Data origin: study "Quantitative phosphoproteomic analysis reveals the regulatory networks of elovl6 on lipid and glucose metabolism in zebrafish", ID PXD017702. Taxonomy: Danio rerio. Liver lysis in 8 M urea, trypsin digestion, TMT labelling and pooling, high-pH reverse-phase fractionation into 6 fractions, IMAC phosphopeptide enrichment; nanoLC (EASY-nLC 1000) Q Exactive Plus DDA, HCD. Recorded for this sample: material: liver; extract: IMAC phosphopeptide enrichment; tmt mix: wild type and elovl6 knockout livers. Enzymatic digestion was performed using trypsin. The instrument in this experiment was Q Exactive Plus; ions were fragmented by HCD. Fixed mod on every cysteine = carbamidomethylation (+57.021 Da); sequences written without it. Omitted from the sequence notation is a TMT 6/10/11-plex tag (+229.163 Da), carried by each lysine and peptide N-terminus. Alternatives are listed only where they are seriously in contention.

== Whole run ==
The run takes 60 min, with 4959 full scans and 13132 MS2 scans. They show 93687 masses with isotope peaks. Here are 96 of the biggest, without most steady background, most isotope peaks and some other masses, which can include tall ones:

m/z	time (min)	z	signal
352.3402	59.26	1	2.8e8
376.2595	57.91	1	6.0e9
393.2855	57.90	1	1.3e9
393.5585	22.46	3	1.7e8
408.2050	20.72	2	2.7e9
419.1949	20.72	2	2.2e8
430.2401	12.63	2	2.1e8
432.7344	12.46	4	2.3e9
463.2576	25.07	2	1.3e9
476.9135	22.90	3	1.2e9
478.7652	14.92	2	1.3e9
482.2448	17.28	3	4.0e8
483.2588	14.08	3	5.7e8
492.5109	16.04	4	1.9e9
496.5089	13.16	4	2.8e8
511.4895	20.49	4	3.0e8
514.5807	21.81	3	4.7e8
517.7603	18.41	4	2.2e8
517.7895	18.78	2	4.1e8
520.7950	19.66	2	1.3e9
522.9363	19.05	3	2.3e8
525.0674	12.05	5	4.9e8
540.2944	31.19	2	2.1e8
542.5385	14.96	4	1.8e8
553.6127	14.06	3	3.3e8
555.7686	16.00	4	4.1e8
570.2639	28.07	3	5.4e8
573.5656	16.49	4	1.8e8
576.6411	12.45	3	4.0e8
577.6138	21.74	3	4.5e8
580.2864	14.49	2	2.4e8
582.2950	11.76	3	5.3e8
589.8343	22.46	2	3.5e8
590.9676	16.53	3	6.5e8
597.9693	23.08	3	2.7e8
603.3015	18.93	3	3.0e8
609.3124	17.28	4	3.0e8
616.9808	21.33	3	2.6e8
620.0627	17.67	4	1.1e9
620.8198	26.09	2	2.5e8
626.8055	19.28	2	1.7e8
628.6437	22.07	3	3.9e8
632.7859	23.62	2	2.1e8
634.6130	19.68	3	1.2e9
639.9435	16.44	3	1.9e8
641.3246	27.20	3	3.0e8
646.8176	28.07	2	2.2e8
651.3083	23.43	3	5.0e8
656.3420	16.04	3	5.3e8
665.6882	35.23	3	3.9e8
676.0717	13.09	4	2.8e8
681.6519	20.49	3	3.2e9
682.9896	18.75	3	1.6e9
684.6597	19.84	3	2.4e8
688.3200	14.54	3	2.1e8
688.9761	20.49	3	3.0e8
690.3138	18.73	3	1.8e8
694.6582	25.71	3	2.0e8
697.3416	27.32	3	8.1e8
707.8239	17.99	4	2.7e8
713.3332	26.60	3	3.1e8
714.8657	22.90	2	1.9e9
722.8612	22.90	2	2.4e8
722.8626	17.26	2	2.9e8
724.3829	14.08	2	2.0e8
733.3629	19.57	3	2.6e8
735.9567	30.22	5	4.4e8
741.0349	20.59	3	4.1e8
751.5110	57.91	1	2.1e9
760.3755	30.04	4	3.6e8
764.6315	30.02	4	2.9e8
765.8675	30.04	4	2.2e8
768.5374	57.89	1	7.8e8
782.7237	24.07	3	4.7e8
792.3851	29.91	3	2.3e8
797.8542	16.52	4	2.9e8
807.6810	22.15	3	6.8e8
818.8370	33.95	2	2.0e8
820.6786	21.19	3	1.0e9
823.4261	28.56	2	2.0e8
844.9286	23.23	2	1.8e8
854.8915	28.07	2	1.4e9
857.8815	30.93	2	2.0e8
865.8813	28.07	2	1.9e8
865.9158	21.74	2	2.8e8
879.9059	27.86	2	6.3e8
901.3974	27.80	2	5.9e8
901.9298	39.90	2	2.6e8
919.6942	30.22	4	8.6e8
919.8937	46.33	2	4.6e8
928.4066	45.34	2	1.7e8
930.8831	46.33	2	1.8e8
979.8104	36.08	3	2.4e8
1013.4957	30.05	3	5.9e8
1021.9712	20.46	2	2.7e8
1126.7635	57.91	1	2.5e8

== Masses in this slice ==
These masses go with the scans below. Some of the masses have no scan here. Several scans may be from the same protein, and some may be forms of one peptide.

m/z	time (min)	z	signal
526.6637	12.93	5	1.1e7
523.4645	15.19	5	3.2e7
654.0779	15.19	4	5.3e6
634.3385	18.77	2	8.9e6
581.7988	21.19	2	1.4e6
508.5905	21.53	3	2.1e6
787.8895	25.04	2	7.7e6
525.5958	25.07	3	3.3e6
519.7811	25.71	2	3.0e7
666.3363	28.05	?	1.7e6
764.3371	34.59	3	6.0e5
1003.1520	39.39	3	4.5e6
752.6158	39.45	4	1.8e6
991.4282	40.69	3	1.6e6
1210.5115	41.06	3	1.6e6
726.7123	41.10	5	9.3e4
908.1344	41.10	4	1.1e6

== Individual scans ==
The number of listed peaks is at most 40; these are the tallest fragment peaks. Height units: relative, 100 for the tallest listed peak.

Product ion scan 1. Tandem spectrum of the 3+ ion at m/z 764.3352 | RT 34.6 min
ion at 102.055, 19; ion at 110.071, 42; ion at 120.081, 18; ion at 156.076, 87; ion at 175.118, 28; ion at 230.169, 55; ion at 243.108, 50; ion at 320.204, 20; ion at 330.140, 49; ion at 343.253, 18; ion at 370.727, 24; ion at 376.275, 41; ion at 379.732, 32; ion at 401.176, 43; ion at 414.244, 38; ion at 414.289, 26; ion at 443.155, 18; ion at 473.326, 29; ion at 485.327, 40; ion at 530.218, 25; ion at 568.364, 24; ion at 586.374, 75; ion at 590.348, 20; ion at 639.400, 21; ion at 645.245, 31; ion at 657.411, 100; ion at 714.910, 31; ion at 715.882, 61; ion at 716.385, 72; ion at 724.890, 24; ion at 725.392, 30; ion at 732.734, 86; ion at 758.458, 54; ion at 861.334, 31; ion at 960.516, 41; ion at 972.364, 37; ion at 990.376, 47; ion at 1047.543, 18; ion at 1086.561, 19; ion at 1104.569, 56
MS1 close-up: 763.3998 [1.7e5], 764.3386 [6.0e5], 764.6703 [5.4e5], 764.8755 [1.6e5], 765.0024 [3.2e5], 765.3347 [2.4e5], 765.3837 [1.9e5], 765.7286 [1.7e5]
Assignments: 156.076 (y1 +H); 243.108 (y2 +S); 330.140 (y3 +S); 401.176 (y4 +A); 530.218 (y5 +E); 645.245 (y6 +D); 343.253 (b1 +L); 414.289 (b2 +A); 485.327 (b3 +A); 586.374 (b4 +T); 657.411 (b5 +A); 758.458 (b6 +T); 960.516 (b8 +SD); 1047.543 (b9 +S); 1104.569 (b10 +G); 861.334 (y8-H3PO4); 990.376 (y9-H3PO4); 568.364 (b4-H2O); 639.400 (b5-H2O); 1086.561 (b10-H2O); 102.055 (immonium E); 110.071 (immonium H); 120.081 (immonium F); 230.169 (intact tag)
Leading candidate: LAATATSDSGVES[+79.9663]FDEASSH (confidence 0.99)
Protein: Epidermal growth factor receptor kinase substrate 8a isoform X1 (eps8a, A0AC58J5T6)

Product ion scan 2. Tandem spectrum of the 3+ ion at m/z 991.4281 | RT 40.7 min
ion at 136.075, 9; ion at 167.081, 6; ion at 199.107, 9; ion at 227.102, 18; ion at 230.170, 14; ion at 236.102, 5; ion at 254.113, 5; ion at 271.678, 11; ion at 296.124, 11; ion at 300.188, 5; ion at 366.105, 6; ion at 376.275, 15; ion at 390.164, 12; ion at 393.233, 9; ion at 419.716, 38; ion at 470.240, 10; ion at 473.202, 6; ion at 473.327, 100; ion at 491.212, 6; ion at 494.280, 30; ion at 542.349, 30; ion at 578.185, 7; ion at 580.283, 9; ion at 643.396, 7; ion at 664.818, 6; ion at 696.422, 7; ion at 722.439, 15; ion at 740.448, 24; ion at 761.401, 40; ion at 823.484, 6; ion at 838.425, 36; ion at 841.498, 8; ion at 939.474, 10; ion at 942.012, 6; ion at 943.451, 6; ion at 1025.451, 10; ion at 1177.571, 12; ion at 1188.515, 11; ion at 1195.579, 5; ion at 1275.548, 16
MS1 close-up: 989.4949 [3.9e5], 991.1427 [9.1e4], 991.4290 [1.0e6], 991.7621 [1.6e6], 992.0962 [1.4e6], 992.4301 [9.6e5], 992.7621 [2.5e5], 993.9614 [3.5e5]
Assignments: 376.275 (y1 +K); 473.327 (y2 +P); 838.425 (y5 +PTS[+79.9663]); 419.716 (y5 2+); 939.474 (y6 +T); 470.240 (y6 2+); 664.818 (y9 2+ +PEY); 393.233 (b1 +Y); 494.280 (b2 +T); 542.349 (y3-H3PO4); 271.678 (y3-H3PO4 2+); 643.396 (y4-H3PO4); 740.448 (y5-H3PO4); 841.498 (y6-H3PO4); 761.401 (b5-H3PO4); 1025.451 (b7-H2O); 1188.515 (b8-H2O); 1195.579 (b9-H3PO4); 1275.548 (b9-H2O); 199.107 (internal-TP); 227.102 (internal-PE); 366.105 (internal-PTS[+79.9663]); 390.164 (internal-PEY); 491.212 (internal-PEYT); 578.185 (internal-PSS[+79.9663]PE); 136.075 (immonium Y); 230.170 (intact tag)
Leading candidate: YTPTS[+79.9663]PSYSPSS[+79.9663]PEYTPTS[+79.9663]PK (confidence 0.50); or YTPTS[+79.9663]PS[+79.9663]YSPSSPEYTPTS[+79.9663]PK (confidence 0.20); or YTPTS[+79.9663]PSYS[+79.9663]PSSPEYTPTS[+79.9663]PK (confidence 0.10); or YTPTS[+79.9663]PSYSPS[+79.9663]SPEYTPTS[+79.9663]PK (confidence 0.10)
Protein: DNA-directed RNA polymerase subunit (polr2a, A0A0R4IMS9)

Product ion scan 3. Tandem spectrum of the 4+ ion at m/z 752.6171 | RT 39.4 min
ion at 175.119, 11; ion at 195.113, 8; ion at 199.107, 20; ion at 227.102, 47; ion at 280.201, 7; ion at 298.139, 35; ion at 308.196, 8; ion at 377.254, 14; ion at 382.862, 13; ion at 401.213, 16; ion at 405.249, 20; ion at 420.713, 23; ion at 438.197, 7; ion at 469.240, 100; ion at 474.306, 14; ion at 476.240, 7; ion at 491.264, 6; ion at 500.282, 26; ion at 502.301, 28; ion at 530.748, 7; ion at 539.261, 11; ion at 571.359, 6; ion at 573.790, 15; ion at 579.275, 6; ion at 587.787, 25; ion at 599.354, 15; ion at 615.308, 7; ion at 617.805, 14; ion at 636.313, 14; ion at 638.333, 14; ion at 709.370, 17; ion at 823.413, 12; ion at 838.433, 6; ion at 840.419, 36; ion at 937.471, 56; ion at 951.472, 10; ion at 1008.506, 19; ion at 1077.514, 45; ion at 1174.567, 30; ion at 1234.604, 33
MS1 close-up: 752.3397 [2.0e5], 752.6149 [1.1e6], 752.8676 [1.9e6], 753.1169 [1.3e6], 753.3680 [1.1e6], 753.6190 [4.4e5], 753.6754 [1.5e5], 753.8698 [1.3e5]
Assignments: 175.119 (y1 +R); 401.213 (y3 +PE); 500.282 (y4 +V); 615.308 (y5 +D); 840.419 (y7 +PQ); 420.713 (y7 2+); 937.471 (y8 +P); 469.240 (y8 2+); 1234.604 (y11 +PEA); 617.805 (y11 2+); 491.264 (b3 +SSS); 638.333 (b4 +F); 709.370 (b5 +A); 823.413 (b6 +N); 951.472 (b7 +Q); 1077.514 (b9-H3PO4); 1174.567 (b10-H3PO4); 195.113 (internal-PP); 199.107 (internal-PE-CO); 227.102 (internal-PE); 298.139 (internal-PEA); 308.196 (internal-PPI); 405.249 (internal-PPPI); 438.197 (internal-PPQD); 502.301 (internal-PPPPI); 599.354 (internal-PPPPPI)
Leading candidate: SSSFANQGS[+79.9663]PPPPPIPEAPPQDVPER (confidence 0.99)
Protein: Protein transport protein sec16 (sec16a, A0A8M3B225)

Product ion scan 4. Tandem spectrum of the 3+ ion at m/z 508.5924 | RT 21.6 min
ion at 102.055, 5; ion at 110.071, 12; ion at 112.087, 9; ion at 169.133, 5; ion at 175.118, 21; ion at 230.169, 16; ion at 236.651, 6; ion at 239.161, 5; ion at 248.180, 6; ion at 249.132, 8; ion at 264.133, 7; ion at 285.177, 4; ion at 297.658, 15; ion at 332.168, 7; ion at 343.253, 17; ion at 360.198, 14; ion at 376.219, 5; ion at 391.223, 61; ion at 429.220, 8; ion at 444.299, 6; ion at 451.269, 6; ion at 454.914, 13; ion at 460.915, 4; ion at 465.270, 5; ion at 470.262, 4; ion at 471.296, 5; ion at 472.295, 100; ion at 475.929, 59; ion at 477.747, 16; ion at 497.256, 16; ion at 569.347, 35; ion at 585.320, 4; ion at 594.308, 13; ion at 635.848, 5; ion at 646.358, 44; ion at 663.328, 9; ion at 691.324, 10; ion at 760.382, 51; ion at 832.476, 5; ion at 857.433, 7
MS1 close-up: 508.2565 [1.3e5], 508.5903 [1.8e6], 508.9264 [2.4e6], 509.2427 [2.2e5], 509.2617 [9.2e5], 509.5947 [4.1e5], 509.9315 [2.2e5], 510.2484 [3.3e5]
Assignments: 175.118 (y1 +R); 360.198 (y3 +AN); 497.256 (y4 +H); 249.132 (y4 2+); 594.308 (y5 +P); 297.658 (y5 2+); 343.253 (b1 +L); 472.295 (b2 +E); 569.347 (b3 +P); 663.328 (y6-H3PO4); 332.168 (y6-H3PO4 2+); 760.382 (y7-H3PO4); 857.433 (y8-H3PO4); 429.220 (y8-H3PO4 2+); 477.747 (y9-H3PO4 2+); 832.476 (b6-H3PO4); 444.299 (a2); 475.929 (prec-H3PO4 3+); 102.055 (immonium E); 110.071 (immonium H); 112.087 (immonium R-NH3); 230.169 (intact tag)
Leading candidate: LEPPPS[+79.9663]PHANR (confidence 0.99)
Protein: Arf-GAP with GTPase, ANK repeat and PH domain-containing protein 3 (agap3, A0A8M3AZA0)

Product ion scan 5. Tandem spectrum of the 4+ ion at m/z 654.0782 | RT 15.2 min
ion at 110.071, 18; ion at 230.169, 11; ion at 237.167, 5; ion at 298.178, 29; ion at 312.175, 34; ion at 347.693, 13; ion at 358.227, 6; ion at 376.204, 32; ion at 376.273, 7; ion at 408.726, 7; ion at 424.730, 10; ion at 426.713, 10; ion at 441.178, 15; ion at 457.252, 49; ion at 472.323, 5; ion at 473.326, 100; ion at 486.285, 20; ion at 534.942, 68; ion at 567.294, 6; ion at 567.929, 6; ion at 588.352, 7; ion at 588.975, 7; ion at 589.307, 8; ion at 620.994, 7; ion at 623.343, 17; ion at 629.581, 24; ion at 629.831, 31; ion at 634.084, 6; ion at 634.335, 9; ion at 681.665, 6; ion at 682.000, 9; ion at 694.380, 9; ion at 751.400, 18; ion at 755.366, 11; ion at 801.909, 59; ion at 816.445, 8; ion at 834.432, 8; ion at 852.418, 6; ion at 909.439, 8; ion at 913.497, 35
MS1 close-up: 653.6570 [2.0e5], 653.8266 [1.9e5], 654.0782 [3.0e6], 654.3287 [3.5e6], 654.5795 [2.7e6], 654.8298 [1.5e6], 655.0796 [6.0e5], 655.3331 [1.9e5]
Assignments: 376.273 (y1 +K); 473.326 (y2 +P); 237.167 (y2 2+); 588.352 (y3 +D); 816.445 (y5 +PM); 408.726 (y5 2+); 913.497 (y6 +P); 457.252 (y6 2+); 358.227 (b1 +Q); 486.285 (b2 +Q); 623.343 (b3 +H); 312.175 (b3 2+); 694.380 (b4 +A); 347.693 (b4 2+); 751.400 (b5 +G); 376.204 (b5 2+); 424.730 (b6 2+ +P); 834.432 (y13-H3PO4 2+); 801.909 (b13-H3PO4 2+); 629.581 (prec-H3PO4 4+); 441.178 (internal-PPMD); 110.071 (immonium H); 230.169 (intact tag); 629.831 (prec-H3PO4 4+ M+1)
Leading candidate: QQHAGPPHS[+79.9663]HRGTPPMDPK (confidence 0.50); or QQHAGPPHSHRGT[+79.9663]PPMDPK (confidence 0.50)
Protein: Proline-rich coiled-coil 2A (prrc2a, A0A2R8PXX5)

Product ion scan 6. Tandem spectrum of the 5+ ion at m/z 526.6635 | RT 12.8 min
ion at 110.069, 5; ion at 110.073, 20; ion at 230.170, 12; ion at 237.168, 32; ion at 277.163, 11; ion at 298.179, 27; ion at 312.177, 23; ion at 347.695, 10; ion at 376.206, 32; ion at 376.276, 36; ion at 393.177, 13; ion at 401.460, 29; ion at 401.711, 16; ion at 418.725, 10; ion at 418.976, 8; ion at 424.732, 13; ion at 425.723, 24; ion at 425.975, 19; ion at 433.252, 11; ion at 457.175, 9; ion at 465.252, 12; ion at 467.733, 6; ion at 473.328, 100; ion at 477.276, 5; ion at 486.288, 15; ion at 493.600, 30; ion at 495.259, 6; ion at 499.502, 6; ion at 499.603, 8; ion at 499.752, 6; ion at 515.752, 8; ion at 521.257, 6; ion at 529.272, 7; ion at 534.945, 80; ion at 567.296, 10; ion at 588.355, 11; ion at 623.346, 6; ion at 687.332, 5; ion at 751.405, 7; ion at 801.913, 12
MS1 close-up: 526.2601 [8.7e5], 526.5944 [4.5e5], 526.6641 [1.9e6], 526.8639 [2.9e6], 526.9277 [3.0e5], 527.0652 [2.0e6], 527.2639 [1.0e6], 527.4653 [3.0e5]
Assignments: 376.276 (y1 +K); 473.328 (y2 +P); 237.168 (y2 2+); 588.355 (y3 +D); 465.252 (y6 2+ +PPM[+15.9949]); 486.288 (b2 +QQ); 623.346 (b3 +H); 312.177 (b3 2+); 347.695 (b4 2+ +A); 751.405 (b5 +G); 376.206 (b5 2+); 424.732 (b6 2+ +P); 433.252 (y6-CH4SO 2+); 801.913 (b13-H3PO4 2+); 457.175 (internal-PPM[+15.9949]D); 110.073 (immonium H); 230.170 (intact tag)
Leading candidate: QQHAGPPHSHRGT[+79.9663]PPM[+15.9949]DPK (confidence 0.65); or QQHAGPPHS[+79.9663]HRGTPPM[+15.9949]DPK (confidence 0.30)
Protein: Proline-rich coiled-coil 2A (prrc2a, A0A2R8PXX5)

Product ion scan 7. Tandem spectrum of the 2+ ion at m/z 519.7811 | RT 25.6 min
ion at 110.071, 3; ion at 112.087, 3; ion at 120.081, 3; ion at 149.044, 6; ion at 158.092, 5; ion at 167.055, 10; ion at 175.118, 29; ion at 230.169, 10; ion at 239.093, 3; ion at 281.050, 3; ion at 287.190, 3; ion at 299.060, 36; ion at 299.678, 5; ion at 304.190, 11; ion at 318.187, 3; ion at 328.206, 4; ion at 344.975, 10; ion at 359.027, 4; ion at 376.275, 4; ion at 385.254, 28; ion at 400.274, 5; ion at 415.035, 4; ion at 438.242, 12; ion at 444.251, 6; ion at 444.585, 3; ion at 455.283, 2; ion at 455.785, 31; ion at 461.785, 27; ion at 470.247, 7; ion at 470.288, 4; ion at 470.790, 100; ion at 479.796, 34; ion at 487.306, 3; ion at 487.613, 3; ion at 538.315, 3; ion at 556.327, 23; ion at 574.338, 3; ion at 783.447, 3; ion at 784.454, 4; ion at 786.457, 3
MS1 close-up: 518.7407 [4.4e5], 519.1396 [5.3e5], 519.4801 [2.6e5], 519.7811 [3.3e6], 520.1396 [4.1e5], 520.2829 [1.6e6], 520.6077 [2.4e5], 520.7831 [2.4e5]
Assignments: 175.118 (y1 +R); 385.254 (y3 +PL); 287.190 (b1 +G); 400.274 (b2 +L); 487.306 (b3 +S); 158.092 (y1-NH3); 556.327 (b4-H3PO4); 470.790 (prec-H3PO4 2+); 112.087 (immonium R-NH3); 230.169 (intact tag)
Leading candidate: GLSS[+79.9663]PLR (confidence 0.40)
Protein: Proline-rich coiled-coil 2A (prrc2a, A0A2R8PXX5) (or a close relative), if the peptide is right

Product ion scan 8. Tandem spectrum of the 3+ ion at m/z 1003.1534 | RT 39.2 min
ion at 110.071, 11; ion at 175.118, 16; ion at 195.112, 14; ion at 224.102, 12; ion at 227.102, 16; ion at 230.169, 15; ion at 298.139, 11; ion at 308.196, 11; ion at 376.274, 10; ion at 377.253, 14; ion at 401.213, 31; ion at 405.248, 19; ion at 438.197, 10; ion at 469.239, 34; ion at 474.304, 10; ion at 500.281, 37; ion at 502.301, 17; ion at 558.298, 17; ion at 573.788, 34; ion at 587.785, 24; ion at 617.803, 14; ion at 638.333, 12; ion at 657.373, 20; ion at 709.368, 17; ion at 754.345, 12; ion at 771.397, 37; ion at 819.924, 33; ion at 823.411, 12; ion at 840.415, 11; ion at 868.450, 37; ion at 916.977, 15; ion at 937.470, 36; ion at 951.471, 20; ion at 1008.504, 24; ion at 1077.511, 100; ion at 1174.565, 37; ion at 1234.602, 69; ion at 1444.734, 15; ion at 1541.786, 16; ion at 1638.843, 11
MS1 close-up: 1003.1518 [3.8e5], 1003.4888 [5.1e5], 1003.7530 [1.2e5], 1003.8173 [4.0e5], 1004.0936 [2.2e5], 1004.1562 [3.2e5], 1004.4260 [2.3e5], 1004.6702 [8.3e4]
Same neutral mass as scan 3, in a different charge state and at about the same time. Recurring here: scan 3's y1, y3, y4, y7, y8, y8 2+, y11 and y11 2+.
Assignments: 175.118 (y1 +R); 401.213 (y3 +PE); 500.281 (y4 +V); 840.415 (y7 +PQD); 937.470 (y8 +P); 469.239 (y8 2+); 1234.602 (y11 +PEA); 617.803 (y11 2+); 1444.734 (y13 +PI); 1541.786 (y14 +P); 771.397 (y14 2+); 1638.843 (y15 +P); 819.924 (y15 2+); 868.450 (y16 2+ +P); 916.977 (y17 2+ +P); 638.333 (b4); 709.368 (b5 +A); 823.411 (b6 +N); 951.471 (b7 +Q); 1077.511 (b9-H3PO4); 1174.565 (b10-H3PO4); 195.112 (internal-PP); 227.102 (internal-PE); 298.139 (internal-PEA); 308.196 (internal-PPI); 405.248 (internal-PPPI); 438.197 (internal-PPQD); 502.301 (internal-PPPPI); 230.169 (intact tag)
Leading candidate: SSSFANQGS[+79.9663]PPPPPIPEAPPQDVPER (confidence 0.99)
Protein: Protein transport protein sec16 (sec16a, A0A8M3B225)

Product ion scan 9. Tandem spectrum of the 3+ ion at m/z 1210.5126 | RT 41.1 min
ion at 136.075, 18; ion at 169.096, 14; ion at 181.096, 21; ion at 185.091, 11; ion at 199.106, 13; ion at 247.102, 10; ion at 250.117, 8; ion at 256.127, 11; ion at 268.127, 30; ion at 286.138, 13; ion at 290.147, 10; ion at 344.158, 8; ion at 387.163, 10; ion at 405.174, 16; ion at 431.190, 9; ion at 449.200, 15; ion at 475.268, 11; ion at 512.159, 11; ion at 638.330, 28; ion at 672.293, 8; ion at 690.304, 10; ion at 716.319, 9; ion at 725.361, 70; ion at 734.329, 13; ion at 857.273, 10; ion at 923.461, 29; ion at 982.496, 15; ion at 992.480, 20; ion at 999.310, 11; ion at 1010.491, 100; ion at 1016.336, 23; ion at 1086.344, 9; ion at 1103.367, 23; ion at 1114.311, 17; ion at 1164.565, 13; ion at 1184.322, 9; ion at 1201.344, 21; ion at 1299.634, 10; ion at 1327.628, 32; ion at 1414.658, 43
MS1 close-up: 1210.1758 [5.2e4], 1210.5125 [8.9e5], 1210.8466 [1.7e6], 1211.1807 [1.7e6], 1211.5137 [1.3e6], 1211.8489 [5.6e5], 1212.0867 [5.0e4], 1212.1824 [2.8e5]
Assignments: 247.102 (y2 +NN); 1114.311 (y9); 1201.344 (y10 +S); 475.268 (b3 +GST); 638.330 (b4 +Y); 725.361 (b5 +S); 923.461 (b7 +PT); 1010.491 (b8 +S); 1164.565 (b10 +PG); 1327.628 (b11 +Y); 1414.658 (b12 +S); 1016.336 (y9-H3PO4); 1103.367 (y10-H3PO4); 1184.322 (y10-NH3); 992.480 (b8-H2O); 982.496 (a8); 1299.634 (a11); 169.096 (internal-PA); 181.096 (internal-PT-H2O); 185.091 (internal-SP); 199.106 (internal-PT); 256.127 (internal-SPA); 268.127 (internal-SPT-H2O); 286.138 (internal-SPT); 405.174 (internal-SPGY); 449.200 (internal-TYSP); 136.075 (immonium Y)
Leading candidate: GSTYSPTSPGYSPTSPTYSPAISPDDS[+79.9663]DEENN (confidence 0.85)
Protein: DNA-directed RNA polymerase subunit (polr2a, A0A0R4IMS9)

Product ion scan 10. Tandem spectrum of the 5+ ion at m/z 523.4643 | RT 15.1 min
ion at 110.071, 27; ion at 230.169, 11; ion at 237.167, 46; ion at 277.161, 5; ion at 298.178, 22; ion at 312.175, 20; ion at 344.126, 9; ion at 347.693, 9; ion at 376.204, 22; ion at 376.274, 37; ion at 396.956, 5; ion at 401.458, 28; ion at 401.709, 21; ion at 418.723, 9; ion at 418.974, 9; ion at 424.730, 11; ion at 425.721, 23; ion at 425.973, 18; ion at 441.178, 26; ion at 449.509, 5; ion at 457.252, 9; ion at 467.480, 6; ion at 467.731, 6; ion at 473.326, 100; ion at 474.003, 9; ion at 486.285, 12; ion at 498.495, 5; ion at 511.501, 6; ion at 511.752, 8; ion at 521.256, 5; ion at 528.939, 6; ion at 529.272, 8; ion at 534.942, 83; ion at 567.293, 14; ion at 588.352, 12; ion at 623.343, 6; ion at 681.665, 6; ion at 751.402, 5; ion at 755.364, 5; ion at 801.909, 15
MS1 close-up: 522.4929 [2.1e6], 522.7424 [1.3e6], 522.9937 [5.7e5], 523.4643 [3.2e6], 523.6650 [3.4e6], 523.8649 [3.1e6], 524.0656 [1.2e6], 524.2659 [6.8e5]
Assignments: 376.274 (y1 +K); 473.326 (y2 +P); 237.167 (y2 2+); 588.352 (y3 +D); 457.252 (y6 2+ +PPM); 486.285 (b2 +QQ); 623.343 (b3 +H); 312.175 (b3 2+); 347.693 (b4 2+ +A); 751.402 (b5 +G); 376.204 (b5 2+); 424.730 (b6 2+ +P); 801.909 (b13-H3PO4 2+); 344.126 (internal-PMD); 441.178 (internal-PPMD); 110.071 (immonium H); 230.169 (intact tag)
Leading candidate: QQHAGPPHSHRGT[+79.9663]PPMDPK (confidence 0.65); or QQHAGPPHS[+79.9663]HRGTPPMDPK (confidence 0.35)
Protein: Proline-rich coiled-coil 2A (prrc2a, A0A2R8PXX5)

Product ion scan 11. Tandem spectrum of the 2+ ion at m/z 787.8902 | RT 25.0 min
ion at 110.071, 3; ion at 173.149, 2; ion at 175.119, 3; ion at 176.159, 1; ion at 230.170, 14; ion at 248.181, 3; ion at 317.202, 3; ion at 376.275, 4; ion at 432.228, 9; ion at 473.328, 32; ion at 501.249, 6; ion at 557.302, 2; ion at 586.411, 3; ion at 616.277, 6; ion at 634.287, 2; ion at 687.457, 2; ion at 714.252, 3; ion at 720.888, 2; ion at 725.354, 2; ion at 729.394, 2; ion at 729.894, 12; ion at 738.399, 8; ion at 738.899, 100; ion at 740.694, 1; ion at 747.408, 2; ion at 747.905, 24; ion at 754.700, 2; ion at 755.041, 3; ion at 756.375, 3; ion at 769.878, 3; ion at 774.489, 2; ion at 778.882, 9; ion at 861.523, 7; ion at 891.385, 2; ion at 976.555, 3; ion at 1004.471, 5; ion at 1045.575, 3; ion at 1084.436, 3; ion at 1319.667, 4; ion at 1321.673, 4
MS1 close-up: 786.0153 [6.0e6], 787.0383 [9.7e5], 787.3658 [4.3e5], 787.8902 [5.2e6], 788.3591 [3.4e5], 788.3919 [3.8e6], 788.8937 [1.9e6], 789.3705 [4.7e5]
Assignments: 376.275 (y1 +K); 473.328 (y2 +P); 586.411 (y3 +L); 687.457 (y4 +T); 774.489 (y5 +S); 861.523 (y6 +S); 976.555 (y7 +D); 317.202 (b1 +S); 432.228 (b2 +D); 714.252 (b4 +S[+79.9663]D); 1045.575 (y8-H3PO4); 501.249 (b3-H3PO4); 616.277 (b4-H3PO4); 891.385 (b7-H3PO4); 1004.471 (b8-H3PO4); 1084.436 (b8-H2O); 738.899 (prec-H3PO4 2+); 778.882 (prec-H2O 2+); 230.170 (intact tag)
Leading candidate: SDS[+79.9663]DSSTLPK (confidence 0.99)
Protein: Protein WWC3 (wwc3, A2RUW9)

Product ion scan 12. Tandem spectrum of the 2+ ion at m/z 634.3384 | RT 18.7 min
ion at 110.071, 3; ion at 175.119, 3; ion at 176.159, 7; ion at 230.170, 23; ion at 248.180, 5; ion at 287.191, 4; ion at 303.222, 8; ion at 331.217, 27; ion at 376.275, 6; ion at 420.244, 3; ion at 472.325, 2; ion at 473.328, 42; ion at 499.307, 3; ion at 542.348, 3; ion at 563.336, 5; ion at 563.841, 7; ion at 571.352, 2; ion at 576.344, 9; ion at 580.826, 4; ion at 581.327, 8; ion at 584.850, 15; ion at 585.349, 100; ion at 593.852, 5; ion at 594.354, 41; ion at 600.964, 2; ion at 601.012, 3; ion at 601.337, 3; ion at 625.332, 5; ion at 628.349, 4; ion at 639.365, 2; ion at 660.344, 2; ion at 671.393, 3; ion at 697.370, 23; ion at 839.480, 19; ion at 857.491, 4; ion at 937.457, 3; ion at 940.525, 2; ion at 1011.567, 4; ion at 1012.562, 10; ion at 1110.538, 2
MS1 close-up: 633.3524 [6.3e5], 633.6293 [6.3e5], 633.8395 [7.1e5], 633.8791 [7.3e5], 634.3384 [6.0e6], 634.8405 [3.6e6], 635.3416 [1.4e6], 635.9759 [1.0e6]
Assignments: 376.275 (y1 +K); 473.328 (y2 +P); 937.457 (y6); 331.217 (b1 +T); 499.307 (b3 +PA); 628.349 (b4 +E); 542.348 (y3-H3PO4); 671.393 (y4-H3PO4); 839.480 (y6-H3PO4); 420.244 (y6-H3PO4 2+); 697.370 (b5-H3PO4); 303.222 (a1); 585.349 (prec-H3PO4 2+); 625.332 (prec-H2O 2+); 230.170 (intact tag)
Leading candidate: TPAES[+79.9663]PK (confidence 0.90)
Protein: Synaptic vesicle membrane protein VAT-1 homolog (vat1, Q8JFV8)

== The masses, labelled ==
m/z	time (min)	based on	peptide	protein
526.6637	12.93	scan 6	QQHAGPPHSHRGT[+79.9663]PPM[+15.9949]DPK (site uncertain)	prrc2a
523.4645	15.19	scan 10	QQHAGPPHSHRGT[+79.9663]PPMDPK (site uncertain)	prrc2a
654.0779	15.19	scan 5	QQHAGPPHS[+79.9663]HRGTPPMDPK (site uncertain)	prrc2a
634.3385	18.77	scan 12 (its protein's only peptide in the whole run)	TPAES[+79.9663]PK	vat1 (rests on one peptide)
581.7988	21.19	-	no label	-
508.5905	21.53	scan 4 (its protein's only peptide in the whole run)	LEPPPS[+79.9663]PHANR	agap3 (rests on one peptide)
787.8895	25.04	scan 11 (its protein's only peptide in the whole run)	SDS[+79.9663]DSSTLPK	wwc3 (rests on one peptide)
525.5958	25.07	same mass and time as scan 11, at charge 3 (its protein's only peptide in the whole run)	SDS[+79.9663]DSSTLPK	wwc3 (rests on one peptide)
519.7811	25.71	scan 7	GLSS[+79.9663]PLR (only a guess)	prrc2a (or a close relative), if the peptide is right
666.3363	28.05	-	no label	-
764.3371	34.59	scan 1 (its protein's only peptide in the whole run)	LAATATSDSGVES[+79.9663]FDEASSH	eps8a (rests on one peptide)
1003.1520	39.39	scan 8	SSSFANQGS[+79.9663]PPPPPIPEAPPQDVPER	sec16a
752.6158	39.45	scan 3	SSSFANQGS[+79.9663]PPPPPIPEAPPQDVPER	sec16a
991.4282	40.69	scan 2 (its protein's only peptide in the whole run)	YTPTS[+79.9663]PSYSPSS[+79.9663]PEYTPTS[+79.9663]PK (site uncertain)	polr2a (rests on one peptide)
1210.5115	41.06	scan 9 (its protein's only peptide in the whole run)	GSTYSPTSPGYSPTSPTYSPAISPDDS[+79.9663]DEENN	polr2a (rests on one peptide)
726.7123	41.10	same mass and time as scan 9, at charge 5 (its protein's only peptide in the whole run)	GSTYSPTSPGYSPTSPTYSPAISPDDS[+79.9663]DEENN	polr2a (rests on one peptide)
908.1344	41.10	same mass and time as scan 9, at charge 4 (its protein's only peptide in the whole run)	GSTYSPTSPGYSPTSPTYSPAISPDDS[+79.9663]DEENN	polr2a (rests on one peptide)

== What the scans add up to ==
- Scans 2 and 9: 2 peptides of DNA-directed RNA polymerase subunit (polr2a, A0A0R4IMS9). These scans cover residues 1836-1856 and 1934-1965 of its 1965 residues.